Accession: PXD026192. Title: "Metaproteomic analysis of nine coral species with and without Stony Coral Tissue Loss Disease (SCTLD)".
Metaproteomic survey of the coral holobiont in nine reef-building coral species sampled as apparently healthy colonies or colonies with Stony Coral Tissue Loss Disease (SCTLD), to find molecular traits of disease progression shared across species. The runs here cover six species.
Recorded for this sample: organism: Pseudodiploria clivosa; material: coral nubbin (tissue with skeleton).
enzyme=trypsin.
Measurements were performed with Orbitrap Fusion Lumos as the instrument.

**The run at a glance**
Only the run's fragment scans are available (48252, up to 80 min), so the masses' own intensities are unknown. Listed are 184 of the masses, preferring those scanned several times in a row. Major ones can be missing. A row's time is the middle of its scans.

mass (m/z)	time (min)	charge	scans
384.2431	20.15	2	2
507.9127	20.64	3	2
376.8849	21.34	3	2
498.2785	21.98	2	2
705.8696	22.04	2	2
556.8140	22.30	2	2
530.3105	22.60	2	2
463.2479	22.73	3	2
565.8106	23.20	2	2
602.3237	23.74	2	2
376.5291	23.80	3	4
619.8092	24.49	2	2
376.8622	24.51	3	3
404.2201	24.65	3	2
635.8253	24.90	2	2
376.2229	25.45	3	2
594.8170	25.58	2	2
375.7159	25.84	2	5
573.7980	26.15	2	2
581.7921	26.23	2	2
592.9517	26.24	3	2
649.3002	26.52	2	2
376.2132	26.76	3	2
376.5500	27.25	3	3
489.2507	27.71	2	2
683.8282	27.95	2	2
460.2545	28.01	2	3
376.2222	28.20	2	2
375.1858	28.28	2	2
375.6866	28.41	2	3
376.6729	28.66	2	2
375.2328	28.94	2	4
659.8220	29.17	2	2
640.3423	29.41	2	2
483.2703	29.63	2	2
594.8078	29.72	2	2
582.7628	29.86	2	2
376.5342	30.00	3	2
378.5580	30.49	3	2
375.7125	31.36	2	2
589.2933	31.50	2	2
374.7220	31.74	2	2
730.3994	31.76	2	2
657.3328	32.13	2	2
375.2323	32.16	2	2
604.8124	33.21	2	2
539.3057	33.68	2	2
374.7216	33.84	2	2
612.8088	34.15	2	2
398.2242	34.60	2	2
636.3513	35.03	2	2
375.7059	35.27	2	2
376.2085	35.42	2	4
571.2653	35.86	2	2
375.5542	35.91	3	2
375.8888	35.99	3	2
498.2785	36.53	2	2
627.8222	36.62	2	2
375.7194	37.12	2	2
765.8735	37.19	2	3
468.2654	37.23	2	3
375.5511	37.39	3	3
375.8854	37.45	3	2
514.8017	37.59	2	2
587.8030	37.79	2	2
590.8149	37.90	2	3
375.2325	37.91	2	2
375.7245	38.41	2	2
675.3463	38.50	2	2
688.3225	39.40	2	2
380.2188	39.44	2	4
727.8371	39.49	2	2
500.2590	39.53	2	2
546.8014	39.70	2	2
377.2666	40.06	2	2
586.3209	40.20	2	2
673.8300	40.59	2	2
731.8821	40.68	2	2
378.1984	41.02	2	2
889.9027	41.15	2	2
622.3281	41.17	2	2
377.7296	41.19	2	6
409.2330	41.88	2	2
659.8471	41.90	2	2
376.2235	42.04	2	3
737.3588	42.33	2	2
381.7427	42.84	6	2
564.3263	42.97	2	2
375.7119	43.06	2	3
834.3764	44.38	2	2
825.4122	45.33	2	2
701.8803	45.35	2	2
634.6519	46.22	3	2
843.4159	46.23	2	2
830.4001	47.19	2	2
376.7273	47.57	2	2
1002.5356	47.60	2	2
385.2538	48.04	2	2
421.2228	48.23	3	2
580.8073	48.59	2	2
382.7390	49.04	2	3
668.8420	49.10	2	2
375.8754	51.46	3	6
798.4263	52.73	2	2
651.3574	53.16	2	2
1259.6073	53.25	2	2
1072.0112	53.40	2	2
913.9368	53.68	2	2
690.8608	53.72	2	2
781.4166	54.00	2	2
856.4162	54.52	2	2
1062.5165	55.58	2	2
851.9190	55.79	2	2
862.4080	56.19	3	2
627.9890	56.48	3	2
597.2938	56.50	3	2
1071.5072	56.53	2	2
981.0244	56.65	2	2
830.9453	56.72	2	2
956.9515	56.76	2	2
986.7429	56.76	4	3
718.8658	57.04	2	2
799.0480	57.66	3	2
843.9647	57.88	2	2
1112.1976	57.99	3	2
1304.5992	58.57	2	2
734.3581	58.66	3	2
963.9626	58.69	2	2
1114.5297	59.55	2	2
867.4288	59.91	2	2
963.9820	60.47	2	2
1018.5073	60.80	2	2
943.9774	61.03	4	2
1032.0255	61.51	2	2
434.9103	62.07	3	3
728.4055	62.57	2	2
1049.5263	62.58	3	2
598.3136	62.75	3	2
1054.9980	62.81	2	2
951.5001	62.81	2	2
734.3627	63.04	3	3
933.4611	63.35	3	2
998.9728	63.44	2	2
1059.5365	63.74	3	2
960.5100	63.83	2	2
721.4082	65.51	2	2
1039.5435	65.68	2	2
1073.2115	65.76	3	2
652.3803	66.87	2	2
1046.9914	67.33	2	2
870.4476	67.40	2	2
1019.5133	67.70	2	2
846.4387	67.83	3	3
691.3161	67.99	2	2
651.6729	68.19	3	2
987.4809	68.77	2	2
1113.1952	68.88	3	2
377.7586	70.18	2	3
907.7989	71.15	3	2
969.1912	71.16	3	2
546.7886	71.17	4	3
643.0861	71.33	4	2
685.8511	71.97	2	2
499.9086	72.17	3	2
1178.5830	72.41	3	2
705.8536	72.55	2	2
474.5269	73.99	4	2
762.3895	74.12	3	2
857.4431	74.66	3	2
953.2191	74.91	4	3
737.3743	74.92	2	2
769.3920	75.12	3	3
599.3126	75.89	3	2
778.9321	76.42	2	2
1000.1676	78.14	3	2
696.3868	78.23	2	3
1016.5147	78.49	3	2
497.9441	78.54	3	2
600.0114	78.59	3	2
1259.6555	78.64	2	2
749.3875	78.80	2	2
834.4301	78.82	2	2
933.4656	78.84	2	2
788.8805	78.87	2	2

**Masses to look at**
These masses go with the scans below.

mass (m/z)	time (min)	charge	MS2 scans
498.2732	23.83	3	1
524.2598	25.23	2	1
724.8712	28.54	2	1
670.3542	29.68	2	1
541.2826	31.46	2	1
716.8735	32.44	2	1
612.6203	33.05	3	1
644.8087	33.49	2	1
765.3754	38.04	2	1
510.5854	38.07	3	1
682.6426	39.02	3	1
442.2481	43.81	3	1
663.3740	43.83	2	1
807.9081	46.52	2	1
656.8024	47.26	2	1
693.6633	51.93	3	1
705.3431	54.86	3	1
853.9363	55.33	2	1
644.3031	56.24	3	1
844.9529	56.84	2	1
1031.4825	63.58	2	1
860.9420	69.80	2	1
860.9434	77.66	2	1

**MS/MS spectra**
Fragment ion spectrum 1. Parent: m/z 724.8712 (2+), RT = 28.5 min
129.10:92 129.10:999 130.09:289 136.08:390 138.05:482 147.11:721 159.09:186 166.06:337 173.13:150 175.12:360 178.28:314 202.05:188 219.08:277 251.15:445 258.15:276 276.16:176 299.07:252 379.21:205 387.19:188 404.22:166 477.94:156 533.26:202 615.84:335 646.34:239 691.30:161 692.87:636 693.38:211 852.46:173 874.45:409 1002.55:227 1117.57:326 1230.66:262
Peak annotations: {"y1-H2O": 129.10, "y1": 147.11, "precursor-CH4SO^2": 692.87, "y7": 874.45, "y10^2": 615.84, "y9": 1117.57, "y1-NH3": 130.09, "b2": 219.08, "y2-H2O": 258.15, "y10": 1230.66, "y5": 646.34, "y8": 1002.55, "y4": 533.26, "y3-NH3": 387.19, "y2": 276.16, "y3": 404.22}
Candidate sequences:
  AM[Oxidation]LDKEVLEQEK	secure

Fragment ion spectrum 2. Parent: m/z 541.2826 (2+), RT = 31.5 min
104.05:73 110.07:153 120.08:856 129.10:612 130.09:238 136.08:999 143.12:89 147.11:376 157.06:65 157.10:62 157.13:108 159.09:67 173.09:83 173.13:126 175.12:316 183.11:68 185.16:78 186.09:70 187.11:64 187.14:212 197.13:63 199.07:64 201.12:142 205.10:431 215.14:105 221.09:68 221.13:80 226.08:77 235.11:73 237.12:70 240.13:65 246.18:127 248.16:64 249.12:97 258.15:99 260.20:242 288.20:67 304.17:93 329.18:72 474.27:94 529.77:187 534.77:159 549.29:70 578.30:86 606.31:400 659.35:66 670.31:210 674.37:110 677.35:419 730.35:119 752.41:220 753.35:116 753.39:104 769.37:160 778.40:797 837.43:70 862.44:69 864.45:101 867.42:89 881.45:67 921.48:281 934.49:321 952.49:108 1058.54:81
Peak annotations: {"Imm-F": 120.08, "y8": 778.40, "y1-H2O": 129.10, "b2": 205.10, "y7": 677.35, "y6": 606.31, "y1": 147.11, "y10": 934.49, "y2": 260.20, "y1-NH3": 130.09, "int(GVT)": 258.15, "b3": 304.17, "int(GVTA)": 329.18, "y5": 549.29, "int(GVT-H2O)": 240.13}
Candidate sequences:
  FGVTAGSSDLK	secure

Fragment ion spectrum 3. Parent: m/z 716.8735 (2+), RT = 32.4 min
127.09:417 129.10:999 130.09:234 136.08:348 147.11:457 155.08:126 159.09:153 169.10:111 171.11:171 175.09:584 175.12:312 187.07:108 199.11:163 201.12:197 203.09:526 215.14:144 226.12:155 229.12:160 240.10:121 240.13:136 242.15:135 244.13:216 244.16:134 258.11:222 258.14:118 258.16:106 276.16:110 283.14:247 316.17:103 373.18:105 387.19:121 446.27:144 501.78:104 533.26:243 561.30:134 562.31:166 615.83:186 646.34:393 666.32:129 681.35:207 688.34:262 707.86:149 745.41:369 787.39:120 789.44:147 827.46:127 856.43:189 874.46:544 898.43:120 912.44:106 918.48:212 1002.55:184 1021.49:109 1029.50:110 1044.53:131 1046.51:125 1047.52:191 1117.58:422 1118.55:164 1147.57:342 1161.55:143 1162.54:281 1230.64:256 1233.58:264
Relative to scan 1, this peptide measures about 16.00 Da lighter. The peaks in common include scan 1's y2, y4, y5, y7, y8, y9, y10 and y10^2. Shifted by that mass: that scan's b2 to 203.09.
Peak annotations: {"y1-H2O": 129.10, "a2": 175.09, "y7": 874.46, "b2": 203.09, "y1": 147.11, "y9": 1117.58, "y5": 646.34, "y6": 745.41, "b6": 688.34, "y10": 1230.64, "y4": 533.26, "y1-NH3": 130.09, "int(EQ)": 258.11, "int(DK)": 244.13, "y11^2": 681.35, "int(LD-CO)": 201.12, "y7-H2O": 856.43, "y10^2": 615.83, "y8": 1002.55, "int(LD)": 229.12, "precursor-H2O^2": 707.86, "y3-NH3": 387.19, "b7": 787.39, "y2-H2O": 258.14, "y2": 276.16, "y8^2": 501.78, "b3": 316.17}
Candidate sequences:
  AMLDKEVLEQEK	secure

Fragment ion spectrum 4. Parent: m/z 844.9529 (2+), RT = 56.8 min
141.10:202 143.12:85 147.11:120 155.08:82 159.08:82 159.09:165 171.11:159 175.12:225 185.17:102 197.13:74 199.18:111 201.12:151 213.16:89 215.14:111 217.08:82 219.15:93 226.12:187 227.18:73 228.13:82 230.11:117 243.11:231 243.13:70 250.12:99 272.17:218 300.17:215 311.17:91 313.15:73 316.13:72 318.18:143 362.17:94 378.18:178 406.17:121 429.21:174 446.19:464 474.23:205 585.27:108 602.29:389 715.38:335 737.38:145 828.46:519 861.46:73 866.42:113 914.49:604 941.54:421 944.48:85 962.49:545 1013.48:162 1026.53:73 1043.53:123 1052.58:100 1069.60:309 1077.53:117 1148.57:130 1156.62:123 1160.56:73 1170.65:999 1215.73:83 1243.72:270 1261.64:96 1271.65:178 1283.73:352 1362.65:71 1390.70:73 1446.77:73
Peak annotations: {"y11": 1170.65, "y8": 828.46, "y5": 446.19, "y9": 941.54, "y6": 602.29, "y12": 1283.73, "y7": 715.38, "y10": 1069.60, "b11": 1243.72, "b3": 243.11, "int(PGA)": 226.12, "a4": 378.18, "b4": 406.17, "int(TQ)": 230.11, "int(IL-CO)": 199.18, "int(LT)": 215.14, "y10-NH3": 1052.58, "int(PG)": 155.08, "int(AS)": 159.08, "int(LT-H2O)": 197.13, "int(PGAS)": 313.15, "int(IL)": 227.18}
Candidate sequences:
  GANYLTQILLRPGASD	secure

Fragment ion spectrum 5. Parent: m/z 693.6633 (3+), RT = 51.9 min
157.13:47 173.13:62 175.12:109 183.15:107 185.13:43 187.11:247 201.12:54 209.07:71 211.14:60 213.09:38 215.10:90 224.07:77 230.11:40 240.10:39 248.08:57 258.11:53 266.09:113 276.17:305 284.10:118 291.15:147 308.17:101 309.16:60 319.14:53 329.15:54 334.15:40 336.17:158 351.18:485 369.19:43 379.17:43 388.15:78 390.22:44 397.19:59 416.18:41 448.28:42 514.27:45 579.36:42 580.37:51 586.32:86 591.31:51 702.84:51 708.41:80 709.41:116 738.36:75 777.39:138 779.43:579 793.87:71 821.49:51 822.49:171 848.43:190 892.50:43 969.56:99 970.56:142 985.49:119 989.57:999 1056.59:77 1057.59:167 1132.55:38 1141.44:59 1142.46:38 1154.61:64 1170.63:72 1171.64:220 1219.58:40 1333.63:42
Peak annotations: {"y2": 276.17, "y7": 848.43, "y6": 777.39, "y8": 985.49, "y1": 175.12, "b3-NH3": 388.15, "y13^2": 738.36, "y14-NH3^2": 793.87, "b2": 258.11, "y5": 591.31, "y12^2": 702.84, "y11": 1333.63, "y10": 1219.58, "a2": 230.11, "b2-H2O": 240.10, "y9": 1132.55}
Candidate sequences:
  QEFAQAANSFHAWLSDTR	secure

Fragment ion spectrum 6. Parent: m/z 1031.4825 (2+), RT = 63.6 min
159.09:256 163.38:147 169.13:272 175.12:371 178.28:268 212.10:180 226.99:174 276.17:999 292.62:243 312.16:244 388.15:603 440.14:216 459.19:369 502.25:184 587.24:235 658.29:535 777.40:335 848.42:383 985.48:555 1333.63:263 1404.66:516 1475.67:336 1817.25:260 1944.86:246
Compared with scan 5, this peptide measures about 17.02 Da lighter. Shared peaks include that scan's y1, y2, y6, y7, y8 and y11.
Peak annotations: {"y2": 276.17, "b3": 388.15, "y8": 985.48, "b6": 658.29, "y12": 1404.66, "y7": 848.42, "y1": 175.12, "b4": 459.19, "y13": 1475.67, "y6": 777.40, "y11": 1333.63, "Imm-W": 159.09, "b5": 587.24}
Candidate sequences:
  [Gln->pyro-Glu]-QEFAQAANSFHAWLSDTR	probable

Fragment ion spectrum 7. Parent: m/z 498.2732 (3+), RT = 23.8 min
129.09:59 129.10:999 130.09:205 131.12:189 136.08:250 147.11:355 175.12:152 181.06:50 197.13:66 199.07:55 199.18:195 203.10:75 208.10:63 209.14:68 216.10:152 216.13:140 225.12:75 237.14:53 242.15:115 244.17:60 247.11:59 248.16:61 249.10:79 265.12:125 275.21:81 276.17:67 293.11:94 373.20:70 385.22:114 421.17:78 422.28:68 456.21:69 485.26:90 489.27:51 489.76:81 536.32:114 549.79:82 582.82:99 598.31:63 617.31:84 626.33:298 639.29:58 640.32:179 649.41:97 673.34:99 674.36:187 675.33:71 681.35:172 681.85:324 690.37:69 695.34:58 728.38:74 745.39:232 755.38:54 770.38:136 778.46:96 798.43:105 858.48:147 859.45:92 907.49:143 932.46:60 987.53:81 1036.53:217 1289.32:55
Peak annotations: no ion series assigned
Candidate sequences: unknown

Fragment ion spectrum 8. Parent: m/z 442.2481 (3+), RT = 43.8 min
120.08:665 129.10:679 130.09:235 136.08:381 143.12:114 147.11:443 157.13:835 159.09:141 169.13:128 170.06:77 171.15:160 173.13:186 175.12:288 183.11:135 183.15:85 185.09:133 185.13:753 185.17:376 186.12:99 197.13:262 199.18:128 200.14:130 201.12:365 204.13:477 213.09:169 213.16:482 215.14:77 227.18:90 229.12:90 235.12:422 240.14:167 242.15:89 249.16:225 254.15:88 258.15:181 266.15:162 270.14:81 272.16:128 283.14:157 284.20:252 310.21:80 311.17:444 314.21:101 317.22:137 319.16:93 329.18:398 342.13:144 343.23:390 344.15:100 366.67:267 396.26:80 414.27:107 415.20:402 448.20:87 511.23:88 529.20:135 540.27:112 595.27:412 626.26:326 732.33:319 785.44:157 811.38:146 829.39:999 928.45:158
Peak annotations: {"y7": 829.39, "a2": 157.13, "b2": 185.13, "y1-H2O": 129.10, "Imm-F": 120.08, "y2": 204.13, "y1": 147.11, "y5": 595.27, "y7^2": 415.20, "int(PHFED)": 626.26, "y6": 732.33, "y6^2": 366.67, "int(ALV)": 284.20, "y1-NH3": 130.09, "y8": 928.45, "y7-H2O": 811.38, "int(HFED)": 529.20, "y2-H2O": 186.12, "y3": 319.16, "int(PHFE)": 511.23, "y4": 448.20}
Candidate sequences:
  LALVVPHFEDGK	secure

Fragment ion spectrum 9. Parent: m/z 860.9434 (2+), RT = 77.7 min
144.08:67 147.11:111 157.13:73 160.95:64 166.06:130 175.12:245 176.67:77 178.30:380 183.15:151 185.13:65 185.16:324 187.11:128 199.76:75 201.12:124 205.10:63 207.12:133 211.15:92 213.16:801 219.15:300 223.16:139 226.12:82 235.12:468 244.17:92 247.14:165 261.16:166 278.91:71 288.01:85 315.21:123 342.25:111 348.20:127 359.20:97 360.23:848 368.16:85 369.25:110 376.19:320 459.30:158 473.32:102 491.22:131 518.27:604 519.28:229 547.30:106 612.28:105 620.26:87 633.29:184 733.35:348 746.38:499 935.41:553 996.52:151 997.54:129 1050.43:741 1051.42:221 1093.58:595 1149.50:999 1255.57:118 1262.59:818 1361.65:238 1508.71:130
Peak annotations: {"y10": 1149.50, "b3": 360.23, "y11": 1262.59, "b2": 213.16, "y9": 1050.43, "y8": 935.41, "y6": 733.35, "a2": 185.16, "y3": 376.19, "int(FV-CO)": 219.15, "y1": 175.12, "y12": 1361.65, "int(LF)": 261.16, "int(FV)": 247.14, "b4": 459.30, "y4": 491.22}
Candidate sequences:
  VLFVLVDSDVE[Methyl]DNSR	favoured
  VLFVLVDSD[Methyl]VEDNSR	outside chance
Too few site-determining ions to place the modification firmly.

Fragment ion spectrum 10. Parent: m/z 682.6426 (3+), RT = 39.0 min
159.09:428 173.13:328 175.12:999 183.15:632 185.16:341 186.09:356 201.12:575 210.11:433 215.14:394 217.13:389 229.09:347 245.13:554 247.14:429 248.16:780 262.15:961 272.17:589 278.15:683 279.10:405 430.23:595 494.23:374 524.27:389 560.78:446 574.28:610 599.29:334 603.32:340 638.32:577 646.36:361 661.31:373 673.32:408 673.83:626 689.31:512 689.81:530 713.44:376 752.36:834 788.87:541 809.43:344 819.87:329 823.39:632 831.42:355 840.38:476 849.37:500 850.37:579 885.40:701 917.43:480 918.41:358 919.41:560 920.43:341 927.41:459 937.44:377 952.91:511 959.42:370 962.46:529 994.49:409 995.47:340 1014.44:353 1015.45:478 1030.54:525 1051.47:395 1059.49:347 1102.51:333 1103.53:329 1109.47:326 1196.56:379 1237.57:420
Peak annotations: no ion series assigned
Candidate sequences: unassigned

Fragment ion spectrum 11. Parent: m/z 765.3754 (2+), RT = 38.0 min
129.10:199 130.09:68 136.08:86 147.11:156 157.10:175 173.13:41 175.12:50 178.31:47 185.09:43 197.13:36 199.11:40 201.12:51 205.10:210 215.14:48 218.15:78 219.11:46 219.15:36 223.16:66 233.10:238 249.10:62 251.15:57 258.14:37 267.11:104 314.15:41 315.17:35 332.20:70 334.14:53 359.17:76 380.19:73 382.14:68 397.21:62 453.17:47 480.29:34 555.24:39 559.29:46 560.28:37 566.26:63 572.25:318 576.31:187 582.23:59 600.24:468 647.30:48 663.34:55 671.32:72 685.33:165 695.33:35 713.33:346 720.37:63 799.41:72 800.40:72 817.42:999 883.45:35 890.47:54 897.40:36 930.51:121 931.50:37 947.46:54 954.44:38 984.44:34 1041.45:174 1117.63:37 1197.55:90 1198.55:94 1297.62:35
Peak annotations: {"y8": 817.42, "b5": 600.24, "b6": 713.33, "a5": 572.25, "y1-H2O": 129.10, "y5": 576.31, "int(SP-CO)": 157.10, "a6": 685.33, "y1": 147.11, "y9": 930.51, "int(Q[Deamidated]H)": 267.11, "b11": 1198.55, "y2": 218.15, "int(PFN)": 359.17, "int(Q[Deamidated]HI)": 380.19, "y8-H2O": 799.41, "y8-NH3": 800.40, "y3": 332.20, "y1-NH3": 130.09, "int(DQ[Deamidated]H)": 382.14, "int(HI-CO)": 223.16, "y7": 720.37, "b5-H2O": 582.23, "int(HI)": 251.15, "y6": 663.34, "b3": 334.14, "y2-NH3": 201.12, "int(ADQ[Deamidated]H)": 453.17, "b2": 219.11, "y5-NH3": 559.29, "int(SP)": 185.09, "b9": 954.44, "y3-NH3": 315.17, "b6-H2O": 695.33}
Candidate sequences:
  FADQ[Deamidated]HIPGSPFNAK	secure

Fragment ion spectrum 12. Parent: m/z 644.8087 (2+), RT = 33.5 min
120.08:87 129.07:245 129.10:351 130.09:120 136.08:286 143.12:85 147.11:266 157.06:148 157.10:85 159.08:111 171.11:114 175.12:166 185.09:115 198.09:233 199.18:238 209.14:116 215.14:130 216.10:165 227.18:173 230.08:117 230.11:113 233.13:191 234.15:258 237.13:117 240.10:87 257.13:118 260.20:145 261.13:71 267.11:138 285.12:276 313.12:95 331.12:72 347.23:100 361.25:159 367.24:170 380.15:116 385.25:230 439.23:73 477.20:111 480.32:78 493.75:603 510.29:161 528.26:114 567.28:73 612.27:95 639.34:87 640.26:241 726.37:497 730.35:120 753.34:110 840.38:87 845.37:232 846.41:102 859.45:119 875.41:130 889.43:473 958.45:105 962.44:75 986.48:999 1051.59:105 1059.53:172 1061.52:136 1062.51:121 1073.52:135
Peak annotations: {"y8": 986.48, "y8^2": 493.75, "y6": 726.37, "y7": 889.43, "y1-H2O": 129.10, "Imm-Y": 136.08, "b4-H2O": 285.12, "y1": 147.11, "y2": 234.15, "b2": 129.07, "int(PYSEY)": 640.26, "b3-H2O": 198.09, "int(PY-CO)": 233.13, "b3": 216.10, "y4": 510.29, "y9": 1073.52, "y1-NH3": 130.09, "int(YSE)": 380.15, "int(SP)": 185.09, "y9-H2O^2": 528.26, "int(PYSE)": 477.20, "int(PYSEYI)": 753.34, "y3": 347.23, "int(SP-CO)": 157.10, "int(PY)": 261.13}
Candidate sequences:
  AGSSPYSEYISK	secure

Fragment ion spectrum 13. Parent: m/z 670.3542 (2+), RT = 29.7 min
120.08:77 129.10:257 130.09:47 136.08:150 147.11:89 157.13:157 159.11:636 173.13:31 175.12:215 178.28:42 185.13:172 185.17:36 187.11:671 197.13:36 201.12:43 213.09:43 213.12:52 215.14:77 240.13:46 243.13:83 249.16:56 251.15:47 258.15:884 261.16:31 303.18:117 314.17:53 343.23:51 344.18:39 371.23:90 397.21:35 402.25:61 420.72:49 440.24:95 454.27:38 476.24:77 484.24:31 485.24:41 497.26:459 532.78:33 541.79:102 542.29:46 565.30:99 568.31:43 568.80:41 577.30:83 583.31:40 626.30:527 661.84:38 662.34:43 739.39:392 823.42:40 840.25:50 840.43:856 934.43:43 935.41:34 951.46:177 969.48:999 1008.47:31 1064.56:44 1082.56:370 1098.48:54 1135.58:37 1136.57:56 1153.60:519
Peak annotations: {"y8": 969.48, "b3": 258.15, "y7": 840.43, "b2": 187.11, "a2": 159.11, "y5": 626.30, "y10": 1153.60, "y4": 497.26, "y6": 739.39, "y9": 1082.56, "y1": 175.12, "y8-H2O": 951.46, "int(AL)": 185.13, "int(AL-CO)": 157.13, "y2": 303.18, "y9^2": 541.79, "y3": 440.24, "b4": 371.23, "y10^2": 577.30, "int(LE)": 243.13, "y8-H2O^2": 476.24, "int(TL)": 215.14, "y10-NH3": 1136.57, "int(ALE)": 314.17, "a4": 343.23, "y7^2": 420.72, "b3-H2O": 240.13, "y9-H2O": 1064.56, "y8^2": 485.24, "y7-NH3": 823.42, "b6-H2O": 583.31, "int(LET)": 344.18, "precursor-NH3^2": 661.84, "y10-H2O": 1135.58, "int(TL-H2O)": 197.13, "y9-H2O^2": 532.78}
Candidate sequences:
  SVALETLEGHQR	secure

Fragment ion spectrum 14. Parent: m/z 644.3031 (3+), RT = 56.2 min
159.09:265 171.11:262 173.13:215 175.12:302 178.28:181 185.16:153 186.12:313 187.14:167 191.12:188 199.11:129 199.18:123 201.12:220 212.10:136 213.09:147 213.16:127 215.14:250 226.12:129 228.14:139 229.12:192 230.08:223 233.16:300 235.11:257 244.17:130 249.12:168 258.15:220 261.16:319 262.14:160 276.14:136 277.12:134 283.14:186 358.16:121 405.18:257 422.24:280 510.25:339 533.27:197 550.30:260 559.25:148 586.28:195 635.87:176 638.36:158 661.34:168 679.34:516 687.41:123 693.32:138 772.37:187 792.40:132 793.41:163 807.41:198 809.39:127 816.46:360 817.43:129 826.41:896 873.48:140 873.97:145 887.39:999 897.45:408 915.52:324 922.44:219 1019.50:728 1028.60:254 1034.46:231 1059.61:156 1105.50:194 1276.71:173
Peak annotations: {"b8": 887.39, "y6": 826.41, "y5": 679.34, "y7": 897.45, "y3": 422.24, "Imm-W": 159.09, "y4": 550.30, "int(FEQ)": 405.18, "b9": 1034.46, "b3": 230.08, "y2-NH3": 258.15, "y4-NH3": 533.27, "b6": 586.28, "b10": 1105.50, "b7": 772.37, "y5-H2O": 661.34, "int(KEWD)": 559.25, "y6-NH3": 809.39}
Candidate sequences:
  N[Deamidated]GGVKEWDFAFEQFQK	secure

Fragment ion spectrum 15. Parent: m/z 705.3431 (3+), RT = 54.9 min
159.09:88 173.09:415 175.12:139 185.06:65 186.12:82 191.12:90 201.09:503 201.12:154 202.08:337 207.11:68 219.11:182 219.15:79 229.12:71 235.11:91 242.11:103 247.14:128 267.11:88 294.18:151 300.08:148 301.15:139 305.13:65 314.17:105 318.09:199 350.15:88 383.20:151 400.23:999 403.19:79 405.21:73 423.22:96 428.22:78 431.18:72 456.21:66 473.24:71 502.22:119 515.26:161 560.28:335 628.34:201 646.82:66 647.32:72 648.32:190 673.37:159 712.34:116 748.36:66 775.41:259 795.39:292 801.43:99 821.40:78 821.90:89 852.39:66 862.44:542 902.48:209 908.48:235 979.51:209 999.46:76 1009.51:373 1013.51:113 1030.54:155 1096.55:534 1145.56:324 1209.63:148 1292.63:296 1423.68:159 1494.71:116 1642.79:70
Peak annotations: {"b2": 173.09, "y4": 560.28, "y9": 1145.56, "y10": 1292.63, "y7": 902.48, "y11": 1423.68, "y5": 673.37, "y8": 1030.54, "y2": 294.18, "int(SNV)": 301.15, "y11^2": 712.34, "y12": 1494.71, "y8-NH3": 1013.51, "b3-H2O": 242.11, "y6": 801.43, "y3": 423.22, "y13^2 iso1": 821.90, "int(FAM)": 350.15, "y13^2": 821.40, "y3-H2O": 405.21, "y10^2 iso1": 647.32, "b5": 473.24, "y10^2": 646.82, "b5-NH3": 456.21}
Candidate sequences:
  ATSNVFAMFDQTQIHEFK	secure

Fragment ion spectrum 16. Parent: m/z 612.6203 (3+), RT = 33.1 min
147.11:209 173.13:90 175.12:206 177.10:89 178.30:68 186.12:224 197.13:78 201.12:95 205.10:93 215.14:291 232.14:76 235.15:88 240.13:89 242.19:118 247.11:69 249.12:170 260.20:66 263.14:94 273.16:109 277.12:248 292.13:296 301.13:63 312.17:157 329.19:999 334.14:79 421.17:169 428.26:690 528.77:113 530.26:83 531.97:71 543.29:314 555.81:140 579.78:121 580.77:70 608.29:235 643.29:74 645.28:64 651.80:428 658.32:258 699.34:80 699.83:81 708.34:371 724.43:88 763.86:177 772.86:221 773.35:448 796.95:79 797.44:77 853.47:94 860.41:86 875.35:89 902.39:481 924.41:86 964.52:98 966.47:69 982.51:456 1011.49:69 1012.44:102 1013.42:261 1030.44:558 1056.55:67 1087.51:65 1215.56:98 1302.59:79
Peak annotations: {"y3": 329.19, "y4": 428.26, "y9": 1030.44, "y8": 902.39, "y7": 773.35, "y12^2": 651.80, "y13^2": 708.34, "y5": 543.29, "b3": 292.13, "y9-NH3": 1013.42, "y6": 658.32, "int(FE)": 277.12, "y11^2": 608.29, "int(GK)": 186.12, "y14^2": 772.86, "y1": 175.12, "y14-H2O^2": 763.86, "int(FE-CO)": 249.12, "b4": 421.17, "y3-NH3": 312.17, "y10^2": 579.78, "int(SGK)": 273.16, "y9-H2O": 1012.44, "y11": 1215.56, "int(LS)": 201.12, "y5-H2O^2": 263.14, "int(GF)": 205.10, "int(LS-CO)": 173.13, "int(GF-CO)": 177.10, "y13-NH3^2": 699.83, "y13-H2O^2": 699.34, "y12": 1302.59, "int(GFE)": 334.14, "int(VP)": 197.13, "y2": 232.14, "y12-NH3^2": 643.29, "b11-H2O^2": 580.77}
Candidate sequences:
  SGFELSGKQEDDDVPGR	secure

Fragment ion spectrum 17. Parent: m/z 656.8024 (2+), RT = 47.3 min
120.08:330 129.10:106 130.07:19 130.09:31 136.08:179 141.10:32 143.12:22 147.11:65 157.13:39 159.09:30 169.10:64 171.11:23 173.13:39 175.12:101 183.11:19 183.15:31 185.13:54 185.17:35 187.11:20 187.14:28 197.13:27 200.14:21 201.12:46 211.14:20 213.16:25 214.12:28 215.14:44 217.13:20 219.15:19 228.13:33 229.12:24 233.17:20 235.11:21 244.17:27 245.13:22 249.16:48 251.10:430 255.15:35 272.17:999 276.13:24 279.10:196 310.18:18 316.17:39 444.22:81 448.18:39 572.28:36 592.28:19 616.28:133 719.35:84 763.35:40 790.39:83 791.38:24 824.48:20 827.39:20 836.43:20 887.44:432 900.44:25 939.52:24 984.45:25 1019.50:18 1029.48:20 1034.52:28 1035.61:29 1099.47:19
Peak annotations: {"y2": 272.17, "y8": 887.44, "a2": 251.10, "Imm-F": 120.08, "b2": 279.10, "Imm-Y": 136.08, "int(PAFQGD)": 616.28, "y1": 175.12, "y6": 719.35, "y7": 790.39, "y4": 444.22, "int(PA)": 169.10, "int(FPA)": 316.17, "int(FQGD)": 448.18, "y5": 572.28, "y2-NH3": 255.15, "int(PA-CO)": 141.10, "int(FQ)": 276.13, "int(FP)": 245.13, "int(FP-CO)": 217.13}
Candidate sequences:
  DYFPAFQGDPR	secure

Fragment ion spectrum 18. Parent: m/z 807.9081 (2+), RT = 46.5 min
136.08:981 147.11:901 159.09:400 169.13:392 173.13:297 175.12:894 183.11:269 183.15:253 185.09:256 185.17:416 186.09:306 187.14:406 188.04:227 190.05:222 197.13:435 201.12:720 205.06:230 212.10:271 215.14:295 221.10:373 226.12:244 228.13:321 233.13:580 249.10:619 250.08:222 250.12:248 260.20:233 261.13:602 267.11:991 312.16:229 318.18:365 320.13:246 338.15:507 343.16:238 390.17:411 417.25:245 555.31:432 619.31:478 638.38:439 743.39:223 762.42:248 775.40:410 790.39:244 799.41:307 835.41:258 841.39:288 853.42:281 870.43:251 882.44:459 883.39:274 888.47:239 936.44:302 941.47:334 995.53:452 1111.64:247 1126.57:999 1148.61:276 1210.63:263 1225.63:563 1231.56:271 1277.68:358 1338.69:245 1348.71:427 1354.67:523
Peak annotations: {"b2": 267.11, "y1": 147.11, "b2-H2O": 249.10, "b13": 1354.67, "b3": 338.15, "y13": 1348.71, "y3": 318.18, "y12": 1277.68, "precursor-NH3^2": 799.41, "b9-H2O": 936.44, "b8": 853.42, "y7": 762.42, "b3-H2O": 320.13, "y4": 417.25, "y14^2": 743.39}
Candidate sequences:
  EHAESSIVTMLVGNK	probable

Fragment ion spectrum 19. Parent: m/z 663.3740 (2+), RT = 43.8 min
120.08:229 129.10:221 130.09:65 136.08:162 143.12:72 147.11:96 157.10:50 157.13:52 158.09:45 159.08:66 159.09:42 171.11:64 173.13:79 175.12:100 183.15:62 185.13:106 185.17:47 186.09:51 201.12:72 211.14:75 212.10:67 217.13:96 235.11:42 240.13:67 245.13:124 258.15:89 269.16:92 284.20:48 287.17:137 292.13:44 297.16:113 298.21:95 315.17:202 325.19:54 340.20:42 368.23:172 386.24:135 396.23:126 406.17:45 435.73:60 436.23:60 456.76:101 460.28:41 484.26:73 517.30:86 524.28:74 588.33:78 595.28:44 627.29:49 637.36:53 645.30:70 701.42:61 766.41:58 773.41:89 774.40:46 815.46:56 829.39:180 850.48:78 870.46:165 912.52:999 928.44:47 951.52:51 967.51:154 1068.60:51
Peak annotations: {"Imm-F": 120.08, "y1-H2O": 129.10, "y7": 829.39, "b2": 185.13, "y1": 147.11, "b3": 298.21, "y1-NH3": 130.09, "a2": 157.13, "y8": 928.44, "y5": 595.28}
Candidate sequences:
  LALVVPHFEDGK via the M+1 peak	favoured
  VAELPGAVEALQK via the M+1 peak	outside chance
The evidence is split between these peptides.

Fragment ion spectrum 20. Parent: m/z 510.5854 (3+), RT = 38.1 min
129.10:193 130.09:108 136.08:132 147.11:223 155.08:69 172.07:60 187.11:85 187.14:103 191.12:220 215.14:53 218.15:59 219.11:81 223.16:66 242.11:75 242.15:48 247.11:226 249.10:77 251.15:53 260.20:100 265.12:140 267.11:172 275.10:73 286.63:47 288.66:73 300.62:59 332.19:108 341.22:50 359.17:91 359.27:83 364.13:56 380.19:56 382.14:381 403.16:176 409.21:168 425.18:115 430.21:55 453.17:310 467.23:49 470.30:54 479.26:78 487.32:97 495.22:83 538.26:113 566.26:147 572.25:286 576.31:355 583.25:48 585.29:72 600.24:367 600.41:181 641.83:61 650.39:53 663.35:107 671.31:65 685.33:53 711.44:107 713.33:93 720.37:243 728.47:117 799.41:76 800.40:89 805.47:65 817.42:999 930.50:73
Same neutral mass as scan 11, in a different charge state and at about the same time. The peaks in common include that scan's y1, y2, y3, y5, y6, y7, y8 and y9.
Peak annotations: {"y8": 817.42, "int(DQ[Deamidated]H)": 382.14, "b5": 600.24, "y5": 576.31, "int(ADQ[Deamidated]H)": 453.17, "a5": 572.25, "y7": 720.37, "y1": 147.11, "a2": 191.12, "y1-H2O": 129.10, "int(Q[Deamidated]H)": 267.11, "y8^2": 409.21, "y1-NH3": 130.09, "y3": 332.19, "y6": 663.35, "b6": 713.33, "int(PFN)": 359.17, "y8-NH3": 800.40, "int(DQ[Deamidated]HI)": 495.22, "b2": 219.11, "y4": 479.26, "y8-H2O": 799.41, "int(PGS)": 242.11, "y5^2": 288.66, "y9": 930.50, "int(PG)": 155.08, "int(HI-CO)": 223.16, "y2": 218.15, "b5^2": 300.62, "int(Q[Deamidated]HI)": 380.19, "int(PFNA)": 430.21, "a6": 685.33, "int(HI)": 251.15}
Candidate sequences:
  FADQ[Deamidated]HIPGSPFNAK	probable

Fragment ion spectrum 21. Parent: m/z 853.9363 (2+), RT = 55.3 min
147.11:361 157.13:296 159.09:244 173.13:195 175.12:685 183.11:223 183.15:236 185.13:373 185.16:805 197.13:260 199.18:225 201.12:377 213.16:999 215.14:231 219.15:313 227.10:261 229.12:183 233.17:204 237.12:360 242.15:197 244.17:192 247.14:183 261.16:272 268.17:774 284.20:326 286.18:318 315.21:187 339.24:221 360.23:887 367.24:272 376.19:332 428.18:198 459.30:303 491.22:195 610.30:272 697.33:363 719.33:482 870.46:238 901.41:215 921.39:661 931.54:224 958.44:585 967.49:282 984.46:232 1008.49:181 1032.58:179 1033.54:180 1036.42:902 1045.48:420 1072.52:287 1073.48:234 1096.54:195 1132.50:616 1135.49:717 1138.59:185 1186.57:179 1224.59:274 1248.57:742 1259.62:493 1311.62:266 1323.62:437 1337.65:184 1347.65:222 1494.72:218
Peak annotations: {"b2": 213.16, "y9": 1036.42, "b3": 360.23, "a2": 185.16, "y11": 1248.57, "y10": 1135.49, "y1": 175.12, "y8": 921.39, "y6": 719.33, "y3": 376.19, "b4": 459.30, "y12": 1347.65, "y13": 1494.72, "y4": 491.22}
Candidate sequences:
  VLFVLVDSDVEDNSR	secure

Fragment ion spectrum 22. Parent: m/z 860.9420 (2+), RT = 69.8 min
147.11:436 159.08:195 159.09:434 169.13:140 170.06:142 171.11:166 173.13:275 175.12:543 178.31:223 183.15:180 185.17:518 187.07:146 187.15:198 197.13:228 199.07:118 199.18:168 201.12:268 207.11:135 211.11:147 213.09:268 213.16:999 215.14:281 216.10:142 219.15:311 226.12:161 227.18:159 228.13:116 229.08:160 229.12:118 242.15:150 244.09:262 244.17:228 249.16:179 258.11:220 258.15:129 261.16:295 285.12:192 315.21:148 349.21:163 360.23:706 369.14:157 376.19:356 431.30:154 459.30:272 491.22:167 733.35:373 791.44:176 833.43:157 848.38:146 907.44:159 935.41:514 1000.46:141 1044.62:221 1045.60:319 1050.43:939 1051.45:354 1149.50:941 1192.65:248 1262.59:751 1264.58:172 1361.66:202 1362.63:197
Relative to scan 21, the neutral mass is about 14.01 Da heavier. Shared peaks include scan 21's b2, b3, b4, y1, y3 and y4. Moved by the same mass: scan 21's y6 to 733.35, y8 to 935.41, y9 to 1050.43, y10 to 1149.50, y11 to 1262.59.
Peak annotations: {"b2": 213.16, "y10": 1149.50, "y9": 1050.43, "y11": 1262.59, "b3": 360.23, "y1": 175.12, "a2": 185.17, "y8": 935.41, "y6": 733.35, "y3": 376.19, "int(LF)": 261.16, "b4": 459.30, "y12": 1361.66, "y4": 491.22, "a4": 431.30, "y7": 848.38}
Candidate sequences:
  VLFVLVDSDVE[Methyl]DNSR	favoured
  VLFVLVDSDVED[Methyl]NSR	outside chance
Too few site-determining ions to place the modification firmly.

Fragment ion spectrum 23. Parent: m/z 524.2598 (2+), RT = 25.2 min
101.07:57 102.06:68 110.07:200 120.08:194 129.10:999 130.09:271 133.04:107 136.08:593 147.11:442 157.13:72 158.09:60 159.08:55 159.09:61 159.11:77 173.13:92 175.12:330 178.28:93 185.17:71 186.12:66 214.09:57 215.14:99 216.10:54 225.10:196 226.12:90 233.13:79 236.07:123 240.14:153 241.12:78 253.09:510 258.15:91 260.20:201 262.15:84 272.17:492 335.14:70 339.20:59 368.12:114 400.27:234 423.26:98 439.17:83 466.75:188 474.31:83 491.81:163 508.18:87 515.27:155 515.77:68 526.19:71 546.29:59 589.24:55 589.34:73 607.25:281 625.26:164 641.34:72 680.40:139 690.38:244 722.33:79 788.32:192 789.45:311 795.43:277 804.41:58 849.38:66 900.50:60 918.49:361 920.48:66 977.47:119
Peak annotations: {"y1-H2O": 129.10, "Imm-Y": 136.08, "b2": 253.09, "y1": 147.11, "b6-H2O": 607.25, "y7": 795.43, "y1-NH3": 130.09, "y2": 260.20, "Imm-H": 110.07, "a2": 225.10, "b7": 788.32, "y8^2": 466.75, "b6": 625.26, "int(ASV-H2O)": 240.14, "y6": 680.40, "b3": 368.12, "y3": 423.26, "int(ASV)": 258.15, "b5-H2O": 508.18, "b5": 526.19}
Candidate sequences:
  DHDASVYLK	secure

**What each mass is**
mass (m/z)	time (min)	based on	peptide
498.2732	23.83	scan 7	unknown
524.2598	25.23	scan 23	DHDASVYLK
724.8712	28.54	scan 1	AM[Oxidation]LDKEVLEQEK
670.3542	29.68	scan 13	SVALETLEGHQR
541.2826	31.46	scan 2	FGVTAGSSDLK
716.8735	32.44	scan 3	AMLDKEVLEQEK
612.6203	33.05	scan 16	SGFELSGKQEDDDVPGR
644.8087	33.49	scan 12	AGSSPYSEYISK
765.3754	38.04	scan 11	FADQ[Deamidated]HIPGSPFNAK
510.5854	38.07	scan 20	FADQ[Deamidated]HIPGSPFNAK
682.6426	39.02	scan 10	unknown
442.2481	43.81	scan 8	LALVVPHFEDGK
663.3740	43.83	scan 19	LALVVPHFEDGK via the M+1 peak (uncertain)
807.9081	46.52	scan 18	EHAESSIVTMLVGNK
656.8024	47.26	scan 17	DYFPAFQGDPR
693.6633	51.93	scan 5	QEFAQAANSFHAWLSDTR
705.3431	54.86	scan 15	ATSNVFAMFDQTQIHEFK
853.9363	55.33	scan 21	VLFVLVDSDVEDNSR
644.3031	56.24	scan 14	N[Deamidated]GGVKEWDFAFEQFQK
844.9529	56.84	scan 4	GANYLTQILLRPGASD
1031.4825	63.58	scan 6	[Gln->pyro-Glu]-QEFAQAANSFHAWLSDTR
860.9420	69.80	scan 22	VLFVLVDSDVE[Methyl]DNSR (site uncertain)
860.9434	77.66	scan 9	VLFVLVDSDVE[Methyl]DNSR (uncertain)